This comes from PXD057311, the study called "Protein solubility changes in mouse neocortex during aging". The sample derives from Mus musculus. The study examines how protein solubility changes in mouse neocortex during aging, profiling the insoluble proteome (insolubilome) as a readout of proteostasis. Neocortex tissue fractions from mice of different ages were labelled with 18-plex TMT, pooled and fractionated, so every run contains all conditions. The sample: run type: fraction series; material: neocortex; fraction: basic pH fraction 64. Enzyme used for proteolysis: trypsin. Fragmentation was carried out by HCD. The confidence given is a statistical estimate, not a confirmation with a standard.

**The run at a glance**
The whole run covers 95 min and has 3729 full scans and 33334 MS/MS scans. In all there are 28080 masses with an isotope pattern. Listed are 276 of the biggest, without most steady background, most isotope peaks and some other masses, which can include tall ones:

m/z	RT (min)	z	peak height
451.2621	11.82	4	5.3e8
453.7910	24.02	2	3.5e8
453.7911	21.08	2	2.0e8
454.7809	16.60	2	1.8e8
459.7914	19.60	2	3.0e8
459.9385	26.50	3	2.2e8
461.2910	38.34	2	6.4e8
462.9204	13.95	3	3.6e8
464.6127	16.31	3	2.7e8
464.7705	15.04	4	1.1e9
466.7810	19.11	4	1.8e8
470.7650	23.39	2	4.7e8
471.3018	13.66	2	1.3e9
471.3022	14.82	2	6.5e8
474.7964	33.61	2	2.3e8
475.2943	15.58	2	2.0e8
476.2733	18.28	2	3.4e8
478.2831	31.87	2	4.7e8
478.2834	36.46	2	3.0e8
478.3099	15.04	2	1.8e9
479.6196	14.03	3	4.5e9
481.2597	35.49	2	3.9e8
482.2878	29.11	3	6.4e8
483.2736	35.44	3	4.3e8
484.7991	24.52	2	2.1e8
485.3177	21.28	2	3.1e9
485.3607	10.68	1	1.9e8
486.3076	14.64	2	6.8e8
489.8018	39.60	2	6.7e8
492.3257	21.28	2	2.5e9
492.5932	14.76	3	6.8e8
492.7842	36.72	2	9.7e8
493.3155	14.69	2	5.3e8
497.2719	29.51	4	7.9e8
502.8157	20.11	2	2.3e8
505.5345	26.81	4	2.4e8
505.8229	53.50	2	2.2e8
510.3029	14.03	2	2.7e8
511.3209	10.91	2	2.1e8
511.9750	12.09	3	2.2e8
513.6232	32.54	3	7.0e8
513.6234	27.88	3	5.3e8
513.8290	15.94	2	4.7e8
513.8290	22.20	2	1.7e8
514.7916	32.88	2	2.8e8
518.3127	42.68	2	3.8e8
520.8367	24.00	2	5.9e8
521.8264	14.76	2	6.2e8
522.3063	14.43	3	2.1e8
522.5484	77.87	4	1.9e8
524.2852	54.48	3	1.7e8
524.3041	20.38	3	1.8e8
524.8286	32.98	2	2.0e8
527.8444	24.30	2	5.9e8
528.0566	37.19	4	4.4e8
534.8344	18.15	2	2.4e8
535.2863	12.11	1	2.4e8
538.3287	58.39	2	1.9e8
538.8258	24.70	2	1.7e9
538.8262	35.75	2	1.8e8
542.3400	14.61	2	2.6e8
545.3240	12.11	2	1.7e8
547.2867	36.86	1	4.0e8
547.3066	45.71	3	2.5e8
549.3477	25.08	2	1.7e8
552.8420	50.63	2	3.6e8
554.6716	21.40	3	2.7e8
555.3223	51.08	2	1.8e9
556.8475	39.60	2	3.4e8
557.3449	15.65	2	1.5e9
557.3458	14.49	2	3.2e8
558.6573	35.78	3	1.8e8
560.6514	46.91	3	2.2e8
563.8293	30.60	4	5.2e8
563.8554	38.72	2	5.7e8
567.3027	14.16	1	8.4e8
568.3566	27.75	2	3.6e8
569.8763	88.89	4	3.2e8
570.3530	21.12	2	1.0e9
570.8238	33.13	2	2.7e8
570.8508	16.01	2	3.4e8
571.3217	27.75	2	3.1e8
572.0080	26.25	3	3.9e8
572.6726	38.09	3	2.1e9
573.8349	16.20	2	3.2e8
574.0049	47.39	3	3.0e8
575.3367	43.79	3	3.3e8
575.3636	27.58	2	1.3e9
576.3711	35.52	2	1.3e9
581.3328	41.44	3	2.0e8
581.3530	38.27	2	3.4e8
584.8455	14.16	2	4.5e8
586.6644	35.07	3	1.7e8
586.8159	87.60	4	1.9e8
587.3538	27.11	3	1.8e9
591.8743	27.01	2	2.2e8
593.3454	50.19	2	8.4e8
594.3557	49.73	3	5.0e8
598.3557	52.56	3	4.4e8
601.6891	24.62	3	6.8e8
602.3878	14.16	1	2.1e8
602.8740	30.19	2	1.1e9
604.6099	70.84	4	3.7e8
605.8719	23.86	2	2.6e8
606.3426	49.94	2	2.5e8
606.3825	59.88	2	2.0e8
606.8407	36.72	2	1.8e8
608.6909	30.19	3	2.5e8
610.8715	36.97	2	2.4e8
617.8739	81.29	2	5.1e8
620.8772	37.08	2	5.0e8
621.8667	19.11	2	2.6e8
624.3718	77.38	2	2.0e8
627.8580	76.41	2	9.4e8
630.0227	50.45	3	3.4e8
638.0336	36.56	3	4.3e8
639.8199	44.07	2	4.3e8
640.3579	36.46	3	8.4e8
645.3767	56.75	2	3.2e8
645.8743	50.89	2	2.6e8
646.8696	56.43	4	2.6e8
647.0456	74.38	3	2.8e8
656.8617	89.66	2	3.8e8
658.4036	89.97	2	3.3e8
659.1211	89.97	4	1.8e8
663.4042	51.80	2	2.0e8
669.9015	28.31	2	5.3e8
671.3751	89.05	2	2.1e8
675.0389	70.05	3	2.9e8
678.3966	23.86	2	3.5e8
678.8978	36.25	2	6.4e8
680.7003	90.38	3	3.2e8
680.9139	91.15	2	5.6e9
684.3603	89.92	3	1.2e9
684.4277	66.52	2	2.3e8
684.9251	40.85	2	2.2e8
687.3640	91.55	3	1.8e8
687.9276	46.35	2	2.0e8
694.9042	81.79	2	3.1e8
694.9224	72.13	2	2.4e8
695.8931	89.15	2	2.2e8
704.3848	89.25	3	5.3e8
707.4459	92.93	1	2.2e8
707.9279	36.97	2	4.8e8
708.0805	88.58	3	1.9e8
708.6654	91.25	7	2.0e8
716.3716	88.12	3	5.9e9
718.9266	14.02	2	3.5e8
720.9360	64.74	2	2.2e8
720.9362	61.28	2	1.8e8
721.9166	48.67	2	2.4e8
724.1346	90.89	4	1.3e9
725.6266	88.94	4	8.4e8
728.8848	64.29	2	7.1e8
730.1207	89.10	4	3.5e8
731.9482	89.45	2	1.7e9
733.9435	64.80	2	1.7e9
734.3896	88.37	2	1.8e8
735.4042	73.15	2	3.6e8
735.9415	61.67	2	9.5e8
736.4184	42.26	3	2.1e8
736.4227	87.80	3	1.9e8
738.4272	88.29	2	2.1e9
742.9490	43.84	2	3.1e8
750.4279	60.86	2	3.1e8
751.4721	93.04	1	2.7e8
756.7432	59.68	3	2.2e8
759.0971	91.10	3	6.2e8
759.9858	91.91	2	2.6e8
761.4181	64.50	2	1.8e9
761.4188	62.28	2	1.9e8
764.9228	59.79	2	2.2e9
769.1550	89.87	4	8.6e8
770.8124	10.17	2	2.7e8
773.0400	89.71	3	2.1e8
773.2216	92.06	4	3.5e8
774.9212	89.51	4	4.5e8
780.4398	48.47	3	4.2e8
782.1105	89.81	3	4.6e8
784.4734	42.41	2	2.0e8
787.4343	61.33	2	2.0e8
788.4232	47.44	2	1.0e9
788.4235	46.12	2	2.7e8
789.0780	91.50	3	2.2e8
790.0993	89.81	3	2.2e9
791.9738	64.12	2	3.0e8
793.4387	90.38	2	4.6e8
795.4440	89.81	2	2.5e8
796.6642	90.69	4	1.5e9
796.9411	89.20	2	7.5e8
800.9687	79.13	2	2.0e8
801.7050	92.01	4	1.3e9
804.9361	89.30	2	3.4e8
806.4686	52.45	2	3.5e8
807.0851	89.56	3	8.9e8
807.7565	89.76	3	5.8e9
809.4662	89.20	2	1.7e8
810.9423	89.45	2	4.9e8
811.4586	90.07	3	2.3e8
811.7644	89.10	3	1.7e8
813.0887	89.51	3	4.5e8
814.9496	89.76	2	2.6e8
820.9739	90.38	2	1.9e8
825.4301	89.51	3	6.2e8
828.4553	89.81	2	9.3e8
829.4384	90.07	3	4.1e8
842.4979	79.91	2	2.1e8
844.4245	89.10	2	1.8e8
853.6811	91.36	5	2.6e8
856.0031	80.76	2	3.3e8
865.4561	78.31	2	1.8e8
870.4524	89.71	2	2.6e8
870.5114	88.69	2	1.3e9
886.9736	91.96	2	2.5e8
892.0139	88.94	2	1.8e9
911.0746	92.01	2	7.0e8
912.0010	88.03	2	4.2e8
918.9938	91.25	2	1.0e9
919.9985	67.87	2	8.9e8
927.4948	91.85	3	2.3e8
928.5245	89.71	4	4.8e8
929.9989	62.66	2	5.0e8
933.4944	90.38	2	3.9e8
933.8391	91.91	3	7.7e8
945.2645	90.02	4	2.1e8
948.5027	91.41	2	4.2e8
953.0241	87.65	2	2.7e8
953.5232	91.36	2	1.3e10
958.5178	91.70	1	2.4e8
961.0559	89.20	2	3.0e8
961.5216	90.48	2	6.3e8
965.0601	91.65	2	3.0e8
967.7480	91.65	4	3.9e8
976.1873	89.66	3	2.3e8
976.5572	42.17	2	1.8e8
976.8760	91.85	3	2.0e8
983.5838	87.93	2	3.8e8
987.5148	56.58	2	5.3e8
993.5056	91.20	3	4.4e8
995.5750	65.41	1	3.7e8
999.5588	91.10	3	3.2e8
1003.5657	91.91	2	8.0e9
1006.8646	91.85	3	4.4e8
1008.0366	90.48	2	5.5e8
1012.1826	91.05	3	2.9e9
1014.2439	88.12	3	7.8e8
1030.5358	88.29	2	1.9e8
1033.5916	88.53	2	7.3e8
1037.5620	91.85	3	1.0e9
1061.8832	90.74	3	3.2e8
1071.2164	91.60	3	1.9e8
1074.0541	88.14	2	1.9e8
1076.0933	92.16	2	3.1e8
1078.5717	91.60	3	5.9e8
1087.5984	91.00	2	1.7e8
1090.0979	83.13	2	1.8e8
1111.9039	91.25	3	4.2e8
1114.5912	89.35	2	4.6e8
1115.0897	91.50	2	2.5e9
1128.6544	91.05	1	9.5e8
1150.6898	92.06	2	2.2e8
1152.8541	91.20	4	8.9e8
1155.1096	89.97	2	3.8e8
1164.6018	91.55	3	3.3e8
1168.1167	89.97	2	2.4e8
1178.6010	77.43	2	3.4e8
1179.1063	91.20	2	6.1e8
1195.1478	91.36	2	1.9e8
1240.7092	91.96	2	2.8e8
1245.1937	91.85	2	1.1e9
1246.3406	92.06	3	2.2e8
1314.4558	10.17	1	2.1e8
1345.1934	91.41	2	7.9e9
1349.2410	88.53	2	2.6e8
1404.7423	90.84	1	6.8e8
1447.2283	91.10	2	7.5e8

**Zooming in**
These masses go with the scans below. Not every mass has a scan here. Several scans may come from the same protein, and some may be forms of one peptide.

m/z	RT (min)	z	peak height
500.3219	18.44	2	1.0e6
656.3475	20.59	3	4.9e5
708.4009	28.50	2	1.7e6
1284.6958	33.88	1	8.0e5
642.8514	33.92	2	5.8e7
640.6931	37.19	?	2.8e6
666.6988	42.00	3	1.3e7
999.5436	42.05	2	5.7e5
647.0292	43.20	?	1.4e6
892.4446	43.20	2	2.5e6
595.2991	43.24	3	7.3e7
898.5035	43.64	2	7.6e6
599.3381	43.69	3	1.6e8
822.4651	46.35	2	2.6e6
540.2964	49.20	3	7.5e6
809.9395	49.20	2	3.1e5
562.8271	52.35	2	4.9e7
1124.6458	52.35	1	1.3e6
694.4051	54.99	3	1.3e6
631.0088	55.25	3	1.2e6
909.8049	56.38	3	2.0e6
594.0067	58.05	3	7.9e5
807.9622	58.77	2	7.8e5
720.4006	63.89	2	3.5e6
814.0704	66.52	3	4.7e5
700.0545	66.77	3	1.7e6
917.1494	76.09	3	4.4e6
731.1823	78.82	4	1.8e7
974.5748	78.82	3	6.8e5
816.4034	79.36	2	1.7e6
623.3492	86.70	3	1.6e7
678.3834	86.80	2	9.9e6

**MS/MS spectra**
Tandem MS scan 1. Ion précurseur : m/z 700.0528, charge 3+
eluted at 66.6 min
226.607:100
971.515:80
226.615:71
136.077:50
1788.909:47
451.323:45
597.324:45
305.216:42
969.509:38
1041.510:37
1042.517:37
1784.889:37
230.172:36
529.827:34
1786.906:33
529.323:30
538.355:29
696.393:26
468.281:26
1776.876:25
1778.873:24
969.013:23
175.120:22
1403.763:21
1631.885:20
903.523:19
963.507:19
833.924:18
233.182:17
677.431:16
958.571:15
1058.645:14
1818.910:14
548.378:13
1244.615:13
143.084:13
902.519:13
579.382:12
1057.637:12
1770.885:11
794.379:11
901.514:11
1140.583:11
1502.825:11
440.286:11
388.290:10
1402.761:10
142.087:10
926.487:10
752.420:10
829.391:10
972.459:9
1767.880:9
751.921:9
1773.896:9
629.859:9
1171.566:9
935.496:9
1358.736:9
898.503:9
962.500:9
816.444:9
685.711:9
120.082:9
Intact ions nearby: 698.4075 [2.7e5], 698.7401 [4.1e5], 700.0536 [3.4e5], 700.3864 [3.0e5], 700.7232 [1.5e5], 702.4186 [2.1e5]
Candidates: {"[+304.2071]-YEVTEDVYTSRK[+304.2071]": "98%"}
Peaks accounted for: 451.323: y1+ | 958.571: y5+ | 1057.637: y6+ | 529.323: y6++ | 1402.761: y9+ | 468.281: b1+ | 597.324: b2+ | 696.393: b3+ | 926.487: b5+ | 1041.510: b6+ | 1140.583: b7+ | 677.431: y3-NH3+ | 440.286: a1+ | 136.077: immonium Y | 305.216: intact tag | 529.827: y6++ isotope | 1042.517: b6+ isotope | 1058.645: y6+ isotope

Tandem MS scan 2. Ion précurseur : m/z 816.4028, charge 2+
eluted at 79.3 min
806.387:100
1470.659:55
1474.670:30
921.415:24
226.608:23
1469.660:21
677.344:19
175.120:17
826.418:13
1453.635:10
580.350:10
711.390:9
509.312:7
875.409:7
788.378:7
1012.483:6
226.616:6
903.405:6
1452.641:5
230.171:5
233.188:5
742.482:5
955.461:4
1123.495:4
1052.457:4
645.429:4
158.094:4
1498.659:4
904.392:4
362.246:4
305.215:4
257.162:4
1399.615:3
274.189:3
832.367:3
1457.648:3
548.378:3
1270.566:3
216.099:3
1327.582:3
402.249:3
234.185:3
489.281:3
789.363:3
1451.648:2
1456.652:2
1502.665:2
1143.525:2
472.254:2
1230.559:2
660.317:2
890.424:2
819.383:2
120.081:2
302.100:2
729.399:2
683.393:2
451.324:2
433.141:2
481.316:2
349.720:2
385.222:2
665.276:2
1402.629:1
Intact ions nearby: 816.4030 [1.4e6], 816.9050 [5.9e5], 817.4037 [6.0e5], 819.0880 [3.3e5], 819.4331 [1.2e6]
Candidates: {"[+304.2071]-GFAMDEGMSQVR": "99%"}
Peaks accounted for: 175.120: y1+ | 274.189: y2+ | 402.249: y3+ | 489.281: y4+ | 677.344: y6+ | 806.387: y7+ | 921.415: y8+ | 1052.457: y9+ | 1123.495: y10+ | 1270.566: y11+ | 509.312: b2+ | 580.350: b3+ | 711.390: b4+ | 826.418: b5+ | 955.461: b6+ | 1012.483: b7+ | 1143.525: b8+ | 1230.559: b9+ | 158.094: y1-NH3+ | 257.162: y2-NH3+ | 385.222: y3-NH3+ | 472.254: y4-NH3+ | 660.317: y6-NH3+ | 788.378: y7-H2O+ | 789.363: y7-NH3+ | 903.405: y8-H2O+ | 904.392: y8-NH3+ | 481.316: a2+ | 683.393: a4+ | 216.099: SQ internal | 302.100: DEG internal | 433.141: MDEG internal | 120.081: immonium F | 305.215: intact tag

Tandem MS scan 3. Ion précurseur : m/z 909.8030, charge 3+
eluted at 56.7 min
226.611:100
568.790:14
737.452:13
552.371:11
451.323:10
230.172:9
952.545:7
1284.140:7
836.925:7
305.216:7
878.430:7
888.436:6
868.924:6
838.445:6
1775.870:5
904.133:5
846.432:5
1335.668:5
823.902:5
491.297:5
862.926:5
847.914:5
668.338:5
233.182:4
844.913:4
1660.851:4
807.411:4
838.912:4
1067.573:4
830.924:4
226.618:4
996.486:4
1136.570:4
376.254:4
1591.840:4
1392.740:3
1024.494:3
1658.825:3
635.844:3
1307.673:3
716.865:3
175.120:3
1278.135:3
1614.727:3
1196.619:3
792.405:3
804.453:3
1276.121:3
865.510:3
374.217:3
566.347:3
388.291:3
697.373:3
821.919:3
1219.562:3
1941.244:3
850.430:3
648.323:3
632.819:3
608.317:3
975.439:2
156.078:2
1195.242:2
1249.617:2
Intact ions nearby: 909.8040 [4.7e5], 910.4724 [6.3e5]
Candidates: {"[+304.2071]-WASSREDAGAPVEDSQGQTK[+304.2071]": "99%"}
Peaks accounted for: 451.323: y1+ | 552.371: y2+ | 737.452: y4+ | 865.510: y5+ | 952.545: y6+ | 1067.573: y7+ | 1196.619: y8+ | 1392.740: y10+ | 1591.840: y13+ | 491.297: b1+ | 1136.570: b7+ | 568.790: b7++ | 632.819: b9++ | 1335.668: b10+ | 668.338: b10++ | 716.865: b11++ | 1660.851: b13+ | 830.924: b13++ | 1775.870: b14+ | 888.436: b14++ | 1024.494: b17++ | 821.919: b13-H2O++ | 1307.673: a10+ | 904.133: precursor-NH3+++ | 305.216: intact tag

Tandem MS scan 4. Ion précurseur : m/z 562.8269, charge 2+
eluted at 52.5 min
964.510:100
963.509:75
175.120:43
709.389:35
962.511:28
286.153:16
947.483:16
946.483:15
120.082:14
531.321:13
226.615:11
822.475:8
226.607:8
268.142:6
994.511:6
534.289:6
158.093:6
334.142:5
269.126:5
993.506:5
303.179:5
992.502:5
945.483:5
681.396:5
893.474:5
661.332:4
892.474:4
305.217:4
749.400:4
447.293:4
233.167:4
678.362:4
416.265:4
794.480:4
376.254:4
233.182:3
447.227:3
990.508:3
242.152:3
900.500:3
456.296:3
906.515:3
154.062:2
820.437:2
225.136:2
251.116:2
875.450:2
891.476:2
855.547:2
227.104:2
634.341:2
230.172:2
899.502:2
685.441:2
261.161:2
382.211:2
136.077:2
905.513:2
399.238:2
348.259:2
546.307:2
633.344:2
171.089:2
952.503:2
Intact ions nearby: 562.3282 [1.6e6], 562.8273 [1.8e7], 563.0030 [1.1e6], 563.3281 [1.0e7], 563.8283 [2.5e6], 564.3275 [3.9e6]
Candidates: {"[+304.2071]-AADFIQR": "95%"}
Peaks accounted for: 175.120: y1+ | 303.179: y2+ | 416.265: y3+ | 678.362: y5+ | 749.400: y6+ | 376.254: b1+ | 447.293: b2+ | 709.389: b4+ | 822.475: b5+ | 158.093: y1-NH3+ | 286.153: y2-NH3+ | 399.238: y3-NH3+ | 546.307: y4-NH3+ | 661.332: y5-NH3+ | 348.259: a1+ | 681.396: a4+ | 794.480: a5+ | 334.142: ADF internal | 447.227: ADFI internal | 120.082: immonium F | 305.217: intact tag

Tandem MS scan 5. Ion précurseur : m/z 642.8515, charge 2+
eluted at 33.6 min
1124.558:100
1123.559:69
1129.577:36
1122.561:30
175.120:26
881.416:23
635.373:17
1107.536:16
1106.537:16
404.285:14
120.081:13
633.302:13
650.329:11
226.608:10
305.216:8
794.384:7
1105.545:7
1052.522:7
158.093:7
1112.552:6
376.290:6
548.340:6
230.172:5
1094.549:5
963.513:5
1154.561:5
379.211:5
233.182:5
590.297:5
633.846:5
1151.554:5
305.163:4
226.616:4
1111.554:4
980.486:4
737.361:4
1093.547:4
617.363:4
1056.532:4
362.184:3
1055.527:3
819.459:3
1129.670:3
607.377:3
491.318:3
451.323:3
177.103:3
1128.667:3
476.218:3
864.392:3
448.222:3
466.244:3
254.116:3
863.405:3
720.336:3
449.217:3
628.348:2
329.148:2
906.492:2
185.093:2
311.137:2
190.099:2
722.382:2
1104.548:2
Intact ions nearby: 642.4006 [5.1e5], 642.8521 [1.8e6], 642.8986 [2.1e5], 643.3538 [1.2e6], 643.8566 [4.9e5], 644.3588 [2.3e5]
Candidates: {"[+304.2071]-VSGSPSSGFR": "99%"}
Peaks accounted for: 175.120: y1+ | 379.211: y3+ | 466.244: y4+ | 650.329: y6+ | 737.361: y7+ | 794.384: y8+ | 881.416: y9+ | 404.285: b1+ | 491.318: b2+ | 548.340: b3+ | 635.373: b4+ | 819.459: b6+ | 906.492: b7+ | 963.513: b8+ | 158.093: y1-NH3+ | 305.163: y2-NH3+ | 362.184: y3-NH3+ | 449.217: y4-NH3+ | 633.302: y6-NH3+ | 720.336: y7-NH3+ | 863.405: y9-H2O+ | 864.392: y9-NH3+ | 617.363: b4-H2O+ | 376.290: a1+ | 607.377: a4+ | 633.846: precursor-H2O++ | 329.148: SGSP internal | 476.218: PSSGF internal | 120.081: immonium F | 305.216: intact tag

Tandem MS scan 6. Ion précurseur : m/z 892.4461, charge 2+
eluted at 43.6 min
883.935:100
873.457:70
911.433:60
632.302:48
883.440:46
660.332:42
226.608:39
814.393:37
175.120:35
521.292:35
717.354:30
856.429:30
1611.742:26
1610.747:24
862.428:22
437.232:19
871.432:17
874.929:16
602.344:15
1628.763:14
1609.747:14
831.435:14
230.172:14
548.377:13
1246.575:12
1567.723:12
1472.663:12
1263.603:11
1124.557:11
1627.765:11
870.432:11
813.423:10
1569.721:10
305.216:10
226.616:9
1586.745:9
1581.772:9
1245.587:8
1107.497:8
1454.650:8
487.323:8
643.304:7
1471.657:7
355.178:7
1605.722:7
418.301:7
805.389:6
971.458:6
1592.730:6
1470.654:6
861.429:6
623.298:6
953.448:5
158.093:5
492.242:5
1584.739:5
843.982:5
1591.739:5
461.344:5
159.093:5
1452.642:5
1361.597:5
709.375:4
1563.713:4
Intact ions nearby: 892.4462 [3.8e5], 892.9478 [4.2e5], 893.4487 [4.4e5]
Candidates: {"[+304.2071]-TDSTSDGRPAWMR": "99%"}
Peaks accounted for: 175.120: y1+ | 492.242: y3+ | 660.332: y5+ | 873.457: y7+ | 437.232: y7++ | 1263.603: y11+ | 632.302: y11++ | 521.292: b2+ | 709.375: b4+ | 911.433: b6+ | 1124.557: b8+ | 805.389: b12++ | 158.093: y1-NH3+ | 643.304: y5-NH3+ | 856.429: y7-NH3+ | 971.458: y8-NH3+ | 1245.587: y11-H2O+ | 1246.575: y11-NH3+ | 623.298: y11-H2O++ | 1361.597: y12-NH3+ | 1592.730: b12-NH3+ | 883.440: precursor-H2O++ | 883.935: precursor-NH3++ | 355.178: PAW internal | 159.093: immonium W | 305.216: intact tag

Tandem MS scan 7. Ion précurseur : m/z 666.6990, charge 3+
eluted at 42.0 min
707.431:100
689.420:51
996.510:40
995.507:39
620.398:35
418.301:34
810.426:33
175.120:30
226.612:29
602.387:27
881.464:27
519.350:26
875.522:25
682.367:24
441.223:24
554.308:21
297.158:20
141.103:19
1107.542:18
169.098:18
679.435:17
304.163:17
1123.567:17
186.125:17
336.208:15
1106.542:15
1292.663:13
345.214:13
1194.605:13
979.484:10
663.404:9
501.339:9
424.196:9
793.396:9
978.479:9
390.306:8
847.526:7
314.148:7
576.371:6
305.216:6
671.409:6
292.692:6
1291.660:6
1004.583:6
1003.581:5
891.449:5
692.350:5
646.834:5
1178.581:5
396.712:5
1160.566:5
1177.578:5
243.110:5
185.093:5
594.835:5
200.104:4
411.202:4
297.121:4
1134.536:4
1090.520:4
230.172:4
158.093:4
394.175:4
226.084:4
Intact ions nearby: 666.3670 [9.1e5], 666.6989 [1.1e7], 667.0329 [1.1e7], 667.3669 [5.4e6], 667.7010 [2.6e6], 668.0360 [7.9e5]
Candidates: {"[+304.2071]-LTTSPAQNAQQLHER": "99%"}
Peaks accounted for: 175.120: y1+ | 304.163: y2+ | 441.223: y3+ | 554.308: y4+ | 682.367: y5+ | 810.426: y6+ | 881.464: y7+ | 995.507: y8+ | 1123.567: y9+ | 1194.605: y10+ | 1291.660: y11+ | 418.301: b1+ | 519.350: b2+ | 620.398: b3+ | 707.431: b4+ | 875.522: b6+ | 1003.581: b7+ | 158.093: y1-NH3+ | 424.196: y3-NH3+ | 793.396: y6-NH3+ | 396.712: y6-H2O++ | 978.479: y8-NH3+ | 1106.542: y9-NH3+ | 1177.578: y10-NH3+ | 501.339: b2-H2O+ | 602.387: b3-H2O+ | 689.420: b4-H2O+ | 390.306: a1+ | 679.435: a4+ | 847.526: a6+ | 141.103: PA-CO internal | 169.098: PA internal | 185.093: SP internal | 200.104: AQ internal | 243.110: QN internal | 297.158: PAQ internal | 314.148: AQN internal | 411.202: PAQN internal | 305.216: intact tag | 979.484: y8-NH3+ isotope | 996.510: y8+ isotope | 1004.583: b7+ isotope | 1107.542: y9-NH3+ isotope | 1178.581: y10-NH3+ isotope

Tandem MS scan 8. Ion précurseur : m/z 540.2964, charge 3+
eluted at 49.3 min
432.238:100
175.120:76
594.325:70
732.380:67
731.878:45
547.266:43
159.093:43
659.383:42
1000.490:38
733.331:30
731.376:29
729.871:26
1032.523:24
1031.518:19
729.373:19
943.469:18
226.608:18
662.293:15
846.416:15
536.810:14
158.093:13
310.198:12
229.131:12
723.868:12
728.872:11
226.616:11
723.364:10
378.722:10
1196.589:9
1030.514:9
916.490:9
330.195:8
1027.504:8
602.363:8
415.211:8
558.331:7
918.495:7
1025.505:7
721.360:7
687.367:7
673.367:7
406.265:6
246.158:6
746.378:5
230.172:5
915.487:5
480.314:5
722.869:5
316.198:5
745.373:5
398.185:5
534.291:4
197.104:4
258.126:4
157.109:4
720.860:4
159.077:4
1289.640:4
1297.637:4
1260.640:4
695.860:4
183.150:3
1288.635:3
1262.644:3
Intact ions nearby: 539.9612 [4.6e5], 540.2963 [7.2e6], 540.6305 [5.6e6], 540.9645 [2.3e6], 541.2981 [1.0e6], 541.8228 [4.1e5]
Candidates: {"[+304.2071]-TGRGPLADDWAR": "99%"}
Peaks accounted for: 175.120: y1+ | 246.158: y2+ | 432.238: y3+ | 547.266: y4+ | 662.293: y5+ | 733.331: y6+ | 846.416: y7+ | 943.469: y8+ | 1000.490: y9+ | 406.265: b1+ | 310.198: b3++ | 536.810: b8++ | 594.325: b9++ | 687.367: b10++ | 157.109: y1-H2O+ | 158.093: y1-NH3+ | 229.131: y2-NH3+ | 415.211: y3-NH3+ | 1196.589: y11-NH3+ | 602.363: b3-NH3+ | 659.383: b4-NH3+ | 330.195: b4-NH3++ | 378.722: b5-NH3++ | 534.291: precursor-H2O+++ | 258.126: WA internal | 159.093: immonium W

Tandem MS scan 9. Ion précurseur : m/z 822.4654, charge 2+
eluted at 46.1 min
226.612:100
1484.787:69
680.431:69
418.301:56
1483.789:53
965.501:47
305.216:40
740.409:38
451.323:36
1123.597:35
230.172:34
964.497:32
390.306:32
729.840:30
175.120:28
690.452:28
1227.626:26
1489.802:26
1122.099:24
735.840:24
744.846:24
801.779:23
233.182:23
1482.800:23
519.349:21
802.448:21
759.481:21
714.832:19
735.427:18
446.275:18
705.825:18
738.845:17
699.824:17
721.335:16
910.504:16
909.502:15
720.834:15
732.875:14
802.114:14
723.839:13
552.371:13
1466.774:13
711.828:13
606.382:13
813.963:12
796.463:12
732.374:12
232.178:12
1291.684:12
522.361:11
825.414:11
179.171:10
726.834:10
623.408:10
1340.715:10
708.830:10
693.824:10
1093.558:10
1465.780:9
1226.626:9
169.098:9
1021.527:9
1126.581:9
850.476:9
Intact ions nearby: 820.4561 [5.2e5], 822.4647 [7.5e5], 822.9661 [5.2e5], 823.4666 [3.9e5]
Candidates: {"[+304.2071]-ITSEGGDGATK[+304.2071]": "99%"}
Peaks accounted for: 451.323: y1+ | 552.371: y2+ | 623.408: y3+ | 680.431: y4+ | 909.502: y7+ | 1226.626: y10+ | 418.301: b1+ | 519.349: b2+ | 606.382: b3+ | 735.427: b4+ | 964.497: b7+ | 1021.527: b8+ | 390.306: a1+ | 305.216: intact tag | 910.504: y7+ isotope

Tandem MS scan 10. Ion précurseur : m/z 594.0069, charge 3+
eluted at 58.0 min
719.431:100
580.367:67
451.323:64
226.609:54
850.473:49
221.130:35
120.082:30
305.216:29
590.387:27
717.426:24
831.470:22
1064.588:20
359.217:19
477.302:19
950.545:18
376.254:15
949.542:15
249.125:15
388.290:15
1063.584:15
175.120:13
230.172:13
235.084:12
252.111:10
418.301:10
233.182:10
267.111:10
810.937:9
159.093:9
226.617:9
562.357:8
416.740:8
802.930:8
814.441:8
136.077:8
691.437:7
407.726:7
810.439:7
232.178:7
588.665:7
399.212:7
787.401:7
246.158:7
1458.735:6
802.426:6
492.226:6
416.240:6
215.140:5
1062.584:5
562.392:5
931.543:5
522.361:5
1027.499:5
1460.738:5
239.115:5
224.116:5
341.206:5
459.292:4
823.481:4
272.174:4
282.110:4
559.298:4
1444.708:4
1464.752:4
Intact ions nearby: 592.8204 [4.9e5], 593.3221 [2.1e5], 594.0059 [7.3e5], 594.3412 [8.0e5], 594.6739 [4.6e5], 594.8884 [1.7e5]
Candidates: {"[+304.2071]-ATLEMVNHEK[+304.2071]": "99%"}
Peaks accounted for: 451.323: y1+ | 580.367: y2+ | 717.426: y3+ | 359.217: y3++ | 831.470: y4+ | 416.240: y4++ | 376.254: b1+ | 477.302: b2+ | 590.387: b3+ | 719.431: b4+ | 850.473: b5+ | 949.542: b6+ | 1063.584: b7+ | 562.357: y2-H2O+ | 814.441: y4-NH3+ | 407.726: y4-NH3++ | 459.292: b2-H2O+ | 562.392: a3+ | 691.437: a4+ | 215.140: TL internal | 224.116: NH-CO internal | 239.115: HE-CO internal | 252.111: NH internal | 267.111: HE internal | 305.216: intact tag | 950.545: b6+ isotope

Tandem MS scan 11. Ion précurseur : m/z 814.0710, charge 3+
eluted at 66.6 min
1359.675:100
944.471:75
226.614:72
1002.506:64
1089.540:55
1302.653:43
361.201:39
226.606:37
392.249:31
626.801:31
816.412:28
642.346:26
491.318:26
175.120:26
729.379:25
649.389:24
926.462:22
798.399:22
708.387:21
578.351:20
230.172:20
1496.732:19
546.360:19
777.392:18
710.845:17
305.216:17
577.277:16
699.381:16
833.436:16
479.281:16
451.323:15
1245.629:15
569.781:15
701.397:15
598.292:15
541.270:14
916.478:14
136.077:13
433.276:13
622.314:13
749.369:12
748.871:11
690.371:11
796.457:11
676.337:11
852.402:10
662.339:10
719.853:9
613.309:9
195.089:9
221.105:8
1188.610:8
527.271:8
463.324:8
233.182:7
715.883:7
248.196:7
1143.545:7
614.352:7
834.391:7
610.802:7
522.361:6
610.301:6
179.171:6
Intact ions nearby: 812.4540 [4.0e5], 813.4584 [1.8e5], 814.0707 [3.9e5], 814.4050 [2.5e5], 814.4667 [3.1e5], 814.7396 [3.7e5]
Candidates: {"[+304.2071]-SSYSSQHGGGVSPQSLSEWR": "99%"}
Peaks accounted for: 175.120: y1+ | 361.201: y2+ | 577.277: y4+ | 777.392: y6+ | 1002.506: y8+ | 1089.540: y9+ | 1188.610: y10+ | 1245.629: y11+ | 1302.653: y12+ | 1359.675: y13+ | 1496.732: y14+ | 748.871: y14++ | 392.249: b1+ | 479.281: b2+ | 642.346: b3+ | 729.379: b4+ | 816.412: b5+ | 944.471: b6+ | 541.270: b7++ | 569.781: b8++ | 598.292: b9++ | 626.801: b10++ | 676.337: b11++ | 719.853: b12++ | 798.399: b5-H2O+ | 926.462: b6-H2O+ | 710.845: b12-H2O++ | 614.352: a3+ | 916.478: a6+ | 195.089: HG internal | 136.077: immonium Y | 305.216: intact tag | 749.369: y14++ isotope

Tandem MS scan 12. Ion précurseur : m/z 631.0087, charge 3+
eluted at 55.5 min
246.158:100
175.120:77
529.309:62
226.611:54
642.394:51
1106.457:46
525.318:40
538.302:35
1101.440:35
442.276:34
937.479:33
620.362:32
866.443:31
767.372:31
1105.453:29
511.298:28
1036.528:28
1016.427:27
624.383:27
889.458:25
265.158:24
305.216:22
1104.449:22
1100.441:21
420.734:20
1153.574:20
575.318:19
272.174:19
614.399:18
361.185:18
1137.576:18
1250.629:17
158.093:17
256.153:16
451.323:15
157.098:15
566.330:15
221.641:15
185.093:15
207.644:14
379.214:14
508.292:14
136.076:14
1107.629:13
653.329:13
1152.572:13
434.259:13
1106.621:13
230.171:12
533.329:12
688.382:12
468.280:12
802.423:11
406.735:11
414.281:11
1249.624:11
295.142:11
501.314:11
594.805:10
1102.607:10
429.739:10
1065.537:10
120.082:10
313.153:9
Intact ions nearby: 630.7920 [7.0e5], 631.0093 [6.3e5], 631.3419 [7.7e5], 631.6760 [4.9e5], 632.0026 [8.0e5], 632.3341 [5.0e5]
Candidates: {"[+304.2071]-HSLPSQAVNDSYLR": "99%"}
Peaks accounted for: 175.120: y1+ | 538.302: y4+ | 653.329: y5+ | 767.372: y6+ | 866.443: y7+ | 937.479: y8+ | 1065.537: y9+ | 1152.572: y10+ | 1249.624: y11+ | 442.276: b1+ | 221.641: b1++ | 529.309: b2+ | 265.158: b2++ | 642.394: b3+ | 158.093: y1-NH3+ | 511.298: b2-H2O+ | 256.153: b2-H2O++ | 624.383: b3-H2O+ | 1107.629: b8-NH3+ | 414.281: a1+ | 501.314: a2+ | 614.399: a3+ | 157.098: PS-CO internal | 185.093: PS internal | 295.142: PSQ-H2O internal | 313.153: PSQ internal | 136.076: immonium Y | 305.216: intact tag

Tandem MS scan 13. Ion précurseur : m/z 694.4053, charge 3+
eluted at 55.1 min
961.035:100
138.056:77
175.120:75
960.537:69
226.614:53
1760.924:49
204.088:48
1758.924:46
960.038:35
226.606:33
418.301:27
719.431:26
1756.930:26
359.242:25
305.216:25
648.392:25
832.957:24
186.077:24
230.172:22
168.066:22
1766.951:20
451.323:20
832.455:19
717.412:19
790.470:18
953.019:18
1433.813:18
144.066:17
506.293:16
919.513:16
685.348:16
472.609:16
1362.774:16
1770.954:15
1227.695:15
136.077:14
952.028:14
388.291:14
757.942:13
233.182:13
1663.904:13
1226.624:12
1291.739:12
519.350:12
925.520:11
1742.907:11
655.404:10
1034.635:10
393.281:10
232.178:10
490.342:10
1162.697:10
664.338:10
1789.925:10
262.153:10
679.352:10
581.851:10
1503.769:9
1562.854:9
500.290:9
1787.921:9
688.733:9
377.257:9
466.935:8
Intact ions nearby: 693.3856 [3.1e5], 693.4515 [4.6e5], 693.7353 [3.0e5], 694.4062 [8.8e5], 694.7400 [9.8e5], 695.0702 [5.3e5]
Candidates: {"[+304.2071]-LTEAAEQNK[+304.2071]EAIR": "99%"}
Peaks accounted for: 175.120: y1+ | 359.242: y3+ | 1034.635: y6+ | 1162.697: y7+ | 581.851: y7++ | 1291.739: y8+ | 1362.774: y9+ | 1433.813: y10+ | 717.412: y10++ | 1562.854: y11+ | 1663.904: y12+ | 832.455: y12++ | 418.301: b1+ | 519.350: b2+ | 648.392: b3+ | 719.431: b4+ | 790.470: b5+ | 919.513: b6+ | 688.733: precursor-NH3+++ | 305.216: intact tag | 832.957: y12++ isotope

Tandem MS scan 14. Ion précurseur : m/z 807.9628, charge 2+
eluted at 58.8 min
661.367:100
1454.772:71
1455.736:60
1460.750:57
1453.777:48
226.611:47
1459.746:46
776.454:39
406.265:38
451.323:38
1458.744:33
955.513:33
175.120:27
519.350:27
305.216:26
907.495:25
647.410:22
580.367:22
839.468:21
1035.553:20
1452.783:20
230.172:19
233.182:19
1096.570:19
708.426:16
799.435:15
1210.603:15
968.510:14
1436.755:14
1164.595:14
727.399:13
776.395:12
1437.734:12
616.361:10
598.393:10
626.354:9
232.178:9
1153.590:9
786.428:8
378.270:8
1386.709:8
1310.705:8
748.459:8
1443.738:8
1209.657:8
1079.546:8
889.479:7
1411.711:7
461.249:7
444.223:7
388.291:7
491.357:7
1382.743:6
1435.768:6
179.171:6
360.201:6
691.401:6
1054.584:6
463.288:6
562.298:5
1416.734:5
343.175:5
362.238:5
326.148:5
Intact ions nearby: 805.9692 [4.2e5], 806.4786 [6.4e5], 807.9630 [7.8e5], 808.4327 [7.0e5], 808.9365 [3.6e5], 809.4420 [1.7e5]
Candidates: {"[+304.2071]-TIGNTPM[+15.9949]EK[+304.2071]": "75%"}
Peaks accounted for: 451.323: y1+ | 580.367: y2+ | 727.399: y3+ | 1096.570: y7+ | 1209.657: y8+ | 406.265: b1+ | 519.350: b2+ | 1035.553: b7+ | 1164.595: b8+ | 907.495: y5-H2O+ | 1079.546: y7-NH3+ | 378.270: a1+ | 491.357: a2+ | 305.216: intact tag

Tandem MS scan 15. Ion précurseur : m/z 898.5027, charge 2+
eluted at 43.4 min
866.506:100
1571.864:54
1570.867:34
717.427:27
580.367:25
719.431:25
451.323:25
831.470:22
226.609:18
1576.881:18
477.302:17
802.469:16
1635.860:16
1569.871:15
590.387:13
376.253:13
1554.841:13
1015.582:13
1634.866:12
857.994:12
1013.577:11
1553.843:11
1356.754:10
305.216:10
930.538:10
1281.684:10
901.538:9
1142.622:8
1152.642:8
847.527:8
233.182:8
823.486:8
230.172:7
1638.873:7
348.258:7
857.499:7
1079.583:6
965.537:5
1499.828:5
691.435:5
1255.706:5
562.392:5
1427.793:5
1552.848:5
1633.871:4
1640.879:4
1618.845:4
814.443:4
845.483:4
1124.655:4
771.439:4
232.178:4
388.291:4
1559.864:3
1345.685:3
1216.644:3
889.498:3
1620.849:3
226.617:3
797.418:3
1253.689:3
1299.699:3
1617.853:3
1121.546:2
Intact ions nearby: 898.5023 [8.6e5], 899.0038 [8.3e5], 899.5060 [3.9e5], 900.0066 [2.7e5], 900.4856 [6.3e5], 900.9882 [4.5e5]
Relative to scan 10, the neutral mass is about 15.99 Da heavier. The peaks in common include that scan's b1+, b2+, b3+, b4+, y1+, y2+, y3+ and y4+. Moved by the same mass: scan 10's b6+ to 965.537, b7+ to 1079.583.
Candidates: {"[+304.2071]-ATLEM[+15.9949]VNHEK[+304.2071]": "99%"}
Peaks accounted for: 451.323: y1+ | 580.367: y2+ | 717.427: y3+ | 831.470: y4+ | 930.538: y5+ | 376.253: b1+ | 477.302: b2+ | 590.387: b3+ | 719.431: b4+ | 965.537: b6+ | 1079.583: b7+ | 1216.644: b8+ | 1345.685: b9+ | 814.443: y4-NH3+ | 1013.577: y6-CH4SO+ | 1142.622: y7-CH4SO+ | 1255.706: y8-CH4SO+ | 1356.754: y9-CH4SO+ | 802.469: b5-CH4SO+ | 901.538: b6-CH4SO+ | 1015.582: b7-CH4SO+ | 1152.642: b8-CH4SO+ | 1281.684: b9-CH4SO+ | 348.258: a1+ | 562.392: a3+ | 691.435: a4+ | 866.506: precursor-CH4SO++ | 889.498: precursor-H2O++ | 305.216: intact tag

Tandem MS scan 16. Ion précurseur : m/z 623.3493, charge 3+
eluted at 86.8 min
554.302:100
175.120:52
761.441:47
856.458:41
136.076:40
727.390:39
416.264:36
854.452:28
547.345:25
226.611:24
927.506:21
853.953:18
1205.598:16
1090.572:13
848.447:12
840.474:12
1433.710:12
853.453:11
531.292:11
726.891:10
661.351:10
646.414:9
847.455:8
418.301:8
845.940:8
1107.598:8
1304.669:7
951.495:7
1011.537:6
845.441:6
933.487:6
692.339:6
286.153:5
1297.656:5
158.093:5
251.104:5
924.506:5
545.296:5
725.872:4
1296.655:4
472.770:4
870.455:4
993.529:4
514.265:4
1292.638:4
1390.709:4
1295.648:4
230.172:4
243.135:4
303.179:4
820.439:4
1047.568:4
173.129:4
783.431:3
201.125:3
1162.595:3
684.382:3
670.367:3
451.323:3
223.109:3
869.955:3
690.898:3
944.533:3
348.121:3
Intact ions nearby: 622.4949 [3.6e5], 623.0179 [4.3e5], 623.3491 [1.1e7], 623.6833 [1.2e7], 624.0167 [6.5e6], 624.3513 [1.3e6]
Candidates: {"[+304.2071]-LEVDYSIGRDIQR": "99%"}
Peaks accounted for: 175.120: y1+ | 303.179: y2+ | 416.264: y3+ | 531.292: y4+ | 944.533: y8+ | 472.770: y8++ | 1107.598: y9+ | 554.302: y9++ | 661.351: y11++ | 725.872: y12++ | 418.301: b1+ | 547.345: b2+ | 646.414: b3+ | 761.441: b4+ | 924.506: b5+ | 1011.537: b6+ | 726.891: b10++ | 783.431: b11++ | 847.455: b12++ | 158.093: y1-NH3+ | 286.153: y2-NH3+ | 514.265: y4-NH3+ | 670.367: y5-NH3+ | 727.390: y6-NH3+ | 840.474: y7-NH3+ | 927.506: y8-NH3+ | 1090.572: y9-NH3+ | 545.296: y9-H2O++ | 1205.598: y10-NH3+ | 1304.669: y11-NH3+ | 1433.710: y12-NH3+ | 993.529: b6-H2O+ | 173.129: SI-CO internal | 201.125: SI internal | 223.109: YS-CO internal | 251.104: YS internal | 136.076: immonium Y

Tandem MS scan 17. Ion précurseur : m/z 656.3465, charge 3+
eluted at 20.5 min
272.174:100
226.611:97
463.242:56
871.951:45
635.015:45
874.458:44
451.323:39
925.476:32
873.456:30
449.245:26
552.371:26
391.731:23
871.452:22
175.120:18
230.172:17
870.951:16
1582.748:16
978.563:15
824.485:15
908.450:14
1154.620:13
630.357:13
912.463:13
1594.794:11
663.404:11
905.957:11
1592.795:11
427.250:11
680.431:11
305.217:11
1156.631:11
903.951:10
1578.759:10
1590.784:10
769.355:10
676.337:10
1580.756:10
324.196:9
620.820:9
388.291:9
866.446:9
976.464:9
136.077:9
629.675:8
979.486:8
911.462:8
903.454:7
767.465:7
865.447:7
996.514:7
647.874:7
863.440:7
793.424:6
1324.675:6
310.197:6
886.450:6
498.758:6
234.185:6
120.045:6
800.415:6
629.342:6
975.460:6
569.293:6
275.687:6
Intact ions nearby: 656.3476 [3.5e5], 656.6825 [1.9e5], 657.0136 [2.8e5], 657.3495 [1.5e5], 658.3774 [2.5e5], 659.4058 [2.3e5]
Candidates: {"[+304.2071]-ARDYDAM[+15.9949]GSQTK[+304.2071]": "99%"}
Peaks accounted for: 451.323: y1+ | 552.371: y2+ | 680.431: y3+ | 767.465: y4+ | 824.485: y5+ | 324.196: b3++ | 925.476: b5+ | 463.242: b5++ | 996.514: b6+ | 498.758: b6++ | 663.404: y3-NH3+ | 978.563: y7-CH4SO+ | 630.357: b3-NH3+ | 793.424: b4-NH3+ | 908.450: b5-NH3+ | 979.486: b6-NH3+ | 635.015: precursor-CH4SO+++ | 136.077: immonium Y | 305.217: intact tag

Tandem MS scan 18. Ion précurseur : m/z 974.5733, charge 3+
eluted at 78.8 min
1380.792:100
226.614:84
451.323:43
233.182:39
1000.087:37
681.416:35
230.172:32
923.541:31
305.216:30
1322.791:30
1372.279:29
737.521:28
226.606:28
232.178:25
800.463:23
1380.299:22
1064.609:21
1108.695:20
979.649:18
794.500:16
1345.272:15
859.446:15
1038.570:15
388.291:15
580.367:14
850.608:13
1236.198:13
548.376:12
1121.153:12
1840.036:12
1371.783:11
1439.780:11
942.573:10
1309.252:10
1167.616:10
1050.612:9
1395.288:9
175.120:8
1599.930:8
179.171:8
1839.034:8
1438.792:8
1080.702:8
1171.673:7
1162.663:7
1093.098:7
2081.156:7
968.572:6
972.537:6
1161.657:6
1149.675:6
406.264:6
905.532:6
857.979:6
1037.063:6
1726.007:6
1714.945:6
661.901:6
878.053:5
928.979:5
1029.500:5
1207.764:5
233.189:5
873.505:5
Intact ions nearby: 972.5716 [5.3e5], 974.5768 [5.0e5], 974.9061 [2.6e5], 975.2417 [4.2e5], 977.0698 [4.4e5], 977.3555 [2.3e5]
Candidates: {"[+304.2071]-K[+304.2071]IEEVDK[+304.2071]EDEITEK[+304.2071]": "99%"}
Peaks accounted for: 451.323: y1+ | 580.367: y2+ | 681.416: y3+ | 794.500: y4+ | 923.541: y5+ | 1038.570: y6+ | 1167.616: y7+ | 1599.930: y8+ | 800.463: y8++ | 1714.945: y9+ | 857.979: y9++ | 1093.098: y13++ | 737.521: b1+ | 850.608: b2+ | 979.649: b3+ | 1108.695: b4+ | 1207.764: b5+ | 1322.791: b6+ | 661.901: b6++ | 878.053: b7++ | 942.573: b8++ | 1000.087: b9++ | 1064.609: b10++ | 1121.153: b11++ | 1171.673: b12++ | 1236.198: b13++ | 905.532: y5-H2O+ | 1162.663: b12-H2O++ | 1080.702: a4+ | 968.572: precursor-H2O+++ | 305.216: intact tag

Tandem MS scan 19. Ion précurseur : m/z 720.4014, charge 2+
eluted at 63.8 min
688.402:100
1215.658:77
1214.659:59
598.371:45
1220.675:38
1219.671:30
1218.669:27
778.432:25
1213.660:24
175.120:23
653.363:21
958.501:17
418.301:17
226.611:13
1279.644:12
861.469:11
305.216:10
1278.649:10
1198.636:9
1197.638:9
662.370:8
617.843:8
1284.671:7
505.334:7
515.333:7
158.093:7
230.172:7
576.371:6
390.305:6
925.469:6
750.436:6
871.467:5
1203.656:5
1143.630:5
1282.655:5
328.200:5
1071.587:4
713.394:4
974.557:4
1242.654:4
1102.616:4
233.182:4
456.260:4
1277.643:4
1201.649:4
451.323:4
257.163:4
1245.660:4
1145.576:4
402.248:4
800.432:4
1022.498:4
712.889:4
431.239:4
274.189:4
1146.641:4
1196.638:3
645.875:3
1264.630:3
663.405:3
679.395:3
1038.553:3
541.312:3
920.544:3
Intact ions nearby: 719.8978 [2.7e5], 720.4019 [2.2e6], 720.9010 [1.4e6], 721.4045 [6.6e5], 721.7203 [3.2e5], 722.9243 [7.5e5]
Candidates: {"[+304.2071]-LSASDM[+15.9949]LQVR": "99%"}
Peaks accounted for: 175.120: y1+ | 274.189: y2+ | 402.248: y3+ | 515.333: y4+ | 662.370: y5+ | 1022.498: y9+ | 418.301: b1+ | 505.334: b2+ | 576.371: b3+ | 663.405: b4+ | 778.432: b5+ | 925.469: b6+ | 1038.553: b7+ | 158.093: y1-NH3+ | 257.163: y2-NH3+ | 598.371: y5-CH4SO+ | 713.394: y6-CH4SO+ | 800.432: y7-CH4SO+ | 871.467: y8-CH4SO+ | 958.501: y9-CH4SO+ | 861.469: b6-CH4SO+ | 974.557: b7-CH4SO+ | 1102.616: b8-CH4SO+ | 390.305: a1+ | 750.436: a5+ | 688.402: precursor-CH4SO++ | 305.216: intact tag

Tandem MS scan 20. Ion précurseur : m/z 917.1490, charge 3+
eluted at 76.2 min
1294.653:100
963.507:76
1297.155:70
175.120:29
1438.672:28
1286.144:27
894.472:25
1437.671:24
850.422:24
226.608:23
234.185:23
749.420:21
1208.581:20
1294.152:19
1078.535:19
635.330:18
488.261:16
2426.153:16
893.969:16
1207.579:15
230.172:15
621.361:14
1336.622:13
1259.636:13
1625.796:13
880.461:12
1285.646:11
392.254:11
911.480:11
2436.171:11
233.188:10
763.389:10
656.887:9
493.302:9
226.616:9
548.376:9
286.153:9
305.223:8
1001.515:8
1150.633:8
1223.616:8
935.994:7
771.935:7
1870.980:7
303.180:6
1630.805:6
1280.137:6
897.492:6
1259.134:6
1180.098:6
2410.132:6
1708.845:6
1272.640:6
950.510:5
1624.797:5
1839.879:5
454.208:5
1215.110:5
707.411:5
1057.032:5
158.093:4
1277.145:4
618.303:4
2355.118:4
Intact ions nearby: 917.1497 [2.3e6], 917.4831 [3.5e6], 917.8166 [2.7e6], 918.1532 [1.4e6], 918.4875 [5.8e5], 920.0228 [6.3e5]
Candidates: {"[+304.2071]-STQQMK[+304.2071]TEEDLSQFGQQR": "99%"}
Peaks accounted for: 175.120: y1+ | 303.180: y2+ | 488.261: y4+ | 635.330: y5+ | 763.389: y6+ | 850.422: y7+ | 963.507: y8+ | 1078.535: y9+ | 1207.579: y10+ | 1336.622: y11+ | 1437.671: y12+ | 392.254: b1+ | 493.302: b2+ | 621.361: b3+ | 749.420: b4+ | 880.461: b5+ | 656.887: b6++ | 707.411: b7++ | 771.935: b8++ | 893.969: b10++ | 950.510: b11++ | 158.093: y1-NH3+ | 286.153: y2-NH3+ | 618.303: y5-NH3+ | 911.480: precursor-NH3+++ | 894.472: b10++ isotope | 1208.581: y10+ isotope | 1438.672: y12+ isotope

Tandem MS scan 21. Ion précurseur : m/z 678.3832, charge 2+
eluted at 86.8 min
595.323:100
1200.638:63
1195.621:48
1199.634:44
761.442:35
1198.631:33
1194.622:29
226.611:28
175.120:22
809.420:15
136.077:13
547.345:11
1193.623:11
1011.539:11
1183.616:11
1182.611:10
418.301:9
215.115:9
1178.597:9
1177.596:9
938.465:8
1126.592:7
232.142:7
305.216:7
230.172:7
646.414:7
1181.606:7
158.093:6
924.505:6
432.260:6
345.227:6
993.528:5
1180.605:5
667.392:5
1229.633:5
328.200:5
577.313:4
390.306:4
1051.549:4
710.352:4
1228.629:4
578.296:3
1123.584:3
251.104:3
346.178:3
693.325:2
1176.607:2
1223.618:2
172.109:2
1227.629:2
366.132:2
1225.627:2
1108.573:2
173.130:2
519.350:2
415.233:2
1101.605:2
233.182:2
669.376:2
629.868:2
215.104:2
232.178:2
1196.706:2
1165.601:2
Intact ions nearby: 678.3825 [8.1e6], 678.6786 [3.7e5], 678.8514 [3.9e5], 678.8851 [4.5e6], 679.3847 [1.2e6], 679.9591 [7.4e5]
Against scan 16, the neutral mass is about 512.27 Da lighter. The peaks in common include that scan's b1+, b2+, b3+, b4+, b5+, b6+ and y1+. Moved by the same mass: that scan's y8+ to 432.260 (y4+ here), y9+ to 595.323 (y5+ here).
Candidates: {"[+304.2071]-LEVDYSIGR": "99%"}
Peaks accounted for: 175.120: y1+ | 232.142: y2+ | 345.227: y3+ | 432.260: y4+ | 595.323: y5+ | 710.352: y6+ | 809.420: y7+ | 938.465: y8+ | 418.301: b1+ | 547.345: b2+ | 646.414: b3+ | 761.442: b4+ | 924.505: b5+ | 1011.539: b6+ | 158.093: y1-NH3+ | 215.115: y2-NH3+ | 328.200: y3-NH3+ | 415.233: y4-NH3+ | 577.313: y5-H2O+ | 578.296: y5-NH3+ | 693.325: y6-NH3+ | 993.528: b6-H2O+ | 390.306: a1+ | 519.350: a2+ | 669.376: precursor-H2O++ | 215.104: VD internal | 251.104: YS internal | 366.132: DYS internal | 136.077: immonium Y | 305.216: intact tag

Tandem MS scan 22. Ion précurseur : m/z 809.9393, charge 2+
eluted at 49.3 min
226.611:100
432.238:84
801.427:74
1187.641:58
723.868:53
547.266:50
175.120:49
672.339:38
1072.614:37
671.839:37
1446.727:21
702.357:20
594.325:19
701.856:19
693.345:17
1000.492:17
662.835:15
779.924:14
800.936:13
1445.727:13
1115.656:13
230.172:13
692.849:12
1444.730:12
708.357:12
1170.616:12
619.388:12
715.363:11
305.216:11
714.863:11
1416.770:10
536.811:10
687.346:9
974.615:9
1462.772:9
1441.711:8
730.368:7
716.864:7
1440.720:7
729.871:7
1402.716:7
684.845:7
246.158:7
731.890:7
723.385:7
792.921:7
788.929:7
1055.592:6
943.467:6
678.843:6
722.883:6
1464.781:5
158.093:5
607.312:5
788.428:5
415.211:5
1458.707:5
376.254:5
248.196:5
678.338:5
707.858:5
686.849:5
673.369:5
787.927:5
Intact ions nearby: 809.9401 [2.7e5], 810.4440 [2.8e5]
Same neutral mass as scan 8, at another charge and at about the same time. Shared peaks include scan 8's b8++, b9++, y1+, y2+, y3+, y4+, y8+ and y9+.
Candidates: {"[+304.2071]-TGRGPLADDWAR": "99%"}
Peaks accounted for: 175.120: y1+ | 246.158: y2+ | 432.238: y3+ | 547.266: y4+ | 943.467: y8+ | 1000.492: y9+ | 607.312: y11++ | 619.388: b3+ | 1072.614: b8+ | 536.811: b8++ | 1187.641: b9+ | 594.325: b9++ | 722.883: b11++ | 158.093: y1-NH3+ | 415.211: y3-NH3+ | 1055.592: b8-NH3+ | 1170.616: b9-NH3+ | 800.936: precursor-H2O++ | 801.427: precursor-NH3++ | 305.216: intact tag | 723.385: b11++ isotope

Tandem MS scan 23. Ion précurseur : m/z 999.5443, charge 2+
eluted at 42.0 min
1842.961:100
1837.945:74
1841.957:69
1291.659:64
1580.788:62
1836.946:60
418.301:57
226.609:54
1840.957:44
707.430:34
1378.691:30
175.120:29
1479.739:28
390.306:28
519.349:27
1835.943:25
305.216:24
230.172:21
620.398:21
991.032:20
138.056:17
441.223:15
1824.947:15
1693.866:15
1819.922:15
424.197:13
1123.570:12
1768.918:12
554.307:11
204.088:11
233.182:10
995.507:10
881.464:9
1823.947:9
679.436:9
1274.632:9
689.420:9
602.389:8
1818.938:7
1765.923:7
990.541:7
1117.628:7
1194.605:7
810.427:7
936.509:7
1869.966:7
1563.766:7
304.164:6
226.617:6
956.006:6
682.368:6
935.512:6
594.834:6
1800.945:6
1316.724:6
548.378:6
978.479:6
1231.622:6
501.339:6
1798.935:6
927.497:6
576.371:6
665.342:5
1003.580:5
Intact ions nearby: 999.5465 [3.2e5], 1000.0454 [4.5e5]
The same neutral mass as scan 7, at another charge and at about the same time. The peaks in common include scan 7's y4+, y5+, y6+, y7+, y8+, y9+, y10+ and y11+.
Candidates: {"[+304.2071]-LTTSPAQNAQQLHER": "99%"}
Peaks accounted for: 175.120: y1+ | 304.164: y2+ | 441.223: y3+ | 554.307: y4+ | 682.368: y5+ | 810.427: y6+ | 881.464: y7+ | 995.507: y8+ | 1123.570: y9+ | 1194.605: y10+ | 1291.659: y11+ | 1378.691: y12+ | 1479.739: y13+ | 1580.788: y14+ | 418.301: b1+ | 519.349: b2+ | 620.398: b3+ | 707.430: b4+ | 1003.580: b7+ | 1117.628: b8+ | 1316.724: b10+ | 424.197: y3-NH3+ | 665.342: y5-NH3+ | 978.479: y8-NH3+ | 1274.632: y11-NH3+ | 1563.766: y14-NH3+ | 501.339: b2-H2O+ | 602.389: b3-H2O+ | 689.420: b4-H2O+ | 390.306: a1+ | 679.436: a4+ | 990.541: precursor-H2O++ | 991.032: precursor-NH3++ | 305.216: intact tag

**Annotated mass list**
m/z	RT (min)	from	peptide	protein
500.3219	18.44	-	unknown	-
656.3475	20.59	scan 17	[+304.2071]-ARDYDAM[+15.9949]GSQTK[+304.2071]	Ruvbl2
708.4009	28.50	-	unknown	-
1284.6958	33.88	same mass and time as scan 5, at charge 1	[+304.2071]-VSGSPSSGFR	Nefm
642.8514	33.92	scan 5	[+304.2071]-VSGSPSSGFR	Nefm
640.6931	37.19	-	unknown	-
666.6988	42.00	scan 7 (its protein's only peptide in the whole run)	[+304.2071]-LTTSPAQNAQQLHER	Elmo1 (rests on one peptide)
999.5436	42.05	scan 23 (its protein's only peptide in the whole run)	[+304.2071]-LTTSPAQNAQQLHER	Elmo1 (rests on one peptide)
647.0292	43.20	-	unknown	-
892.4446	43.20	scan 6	[+304.2071]-TDSTSDGRPAWMR	Dync1h1
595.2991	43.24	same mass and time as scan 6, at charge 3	[+304.2071]-TDSTSDGRPAWMR	Dync1h1
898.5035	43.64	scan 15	[+304.2071]-ATLEM[+15.9949]VNHEK[+304.2071]	Nefm
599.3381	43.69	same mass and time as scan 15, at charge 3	[+304.2071]-ATLEM[+15.9949]VNHEK[+304.2071]	Nefm
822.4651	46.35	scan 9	[+304.2071]-ITSEGGDGATK[+304.2071]	Nefm
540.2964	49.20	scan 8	[+304.2071]-TGRGPLADDWAR	Pitpnm1
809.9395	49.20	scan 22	[+304.2071]-TGRGPLADDWAR	Pitpnm1
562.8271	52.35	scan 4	[+304.2071]-AADFIQR	Grin2a
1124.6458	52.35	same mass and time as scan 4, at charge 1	[+304.2071]-AADFIQR	Grin2a
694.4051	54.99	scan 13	[+304.2071]-LTEAAEQNK[+304.2071]EAIR	Nefm
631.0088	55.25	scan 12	[+304.2071]-HSLPSQAVNDSYLR	Grin2a
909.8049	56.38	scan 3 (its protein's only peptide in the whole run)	[+304.2071]-WASSREDAGAPVEDSQGQTK[+304.2071]	Chgb (rests on one peptide)
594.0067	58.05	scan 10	[+304.2071]-ATLEMVNHEK[+304.2071]	Nefm
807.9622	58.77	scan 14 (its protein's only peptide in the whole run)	[+304.2071]-TIGNTPM[+15.9949]EK[+304.2071] (uncertain)	Nr2e3, if the peptide is right (rests on one peptide)
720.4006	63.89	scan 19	[+304.2071]-LSASDM[+15.9949]LQVR	Wdr48
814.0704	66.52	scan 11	[+304.2071]-SSYSSQHGGGVSPQSLSEWR	Pitpnm1
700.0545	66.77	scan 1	[+304.2071]-YEVTEDVYTSRK[+304.2071]	Appl1
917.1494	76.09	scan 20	[+304.2071]-STQQMK[+304.2071]TEEDLSQFGQQR	Semg1
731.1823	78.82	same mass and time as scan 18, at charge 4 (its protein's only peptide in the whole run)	[+304.2071]-K[+304.2071]IEEVDK[+304.2071]EDEITEK[+304.2071]	Nop58 (rests on one peptide)
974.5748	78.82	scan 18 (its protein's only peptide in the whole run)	[+304.2071]-K[+304.2071]IEEVDK[+304.2071]EDEITEK[+304.2071]	Nop58 (rests on one peptide)
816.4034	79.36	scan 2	[+304.2071]-GFAMDEGMSQVR	Semg1
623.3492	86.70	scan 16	[+304.2071]-LEVDYSIGRDIQR	Cops7a
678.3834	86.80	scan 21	[+304.2071]-LEVDYSIGR	Cops7a

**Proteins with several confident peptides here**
- Scans 2 and 20: 2 peptides of Svs2 protein (Semg1, Q3B802). These scans cover residues 284-295 and 309-326 of its 409 residues.
- Scans 4 and 12: 2 peptides of Glutamate receptor ionotropic, NMDA 2A (Grin2a, P35436). These scans cover residues 921-927 and 1389-1402 of its 1464 residues.
- Scans 5, 9, 10, 13 and 15: 4 peptides of Neurofilament medium polypeptide (Nefm, P08553). These scans cover residues 27-36, 157-166, 297-309 and 793-803 of its 848 residues.
- Scans 8, 11 and 22: 2 peptides of Membrane-associated phosphatidylinositol transfer protein 1 (Pitpnm1, O35954). These scans cover residues 167-178 and 315-334 of its 1243 residues.
- Scans 16 and 21: 2 peptides of COP9 signalosome complex subunit 7a (Cops7a, Q9CZ04). These scans cover residues 152-164 of its 275 residues.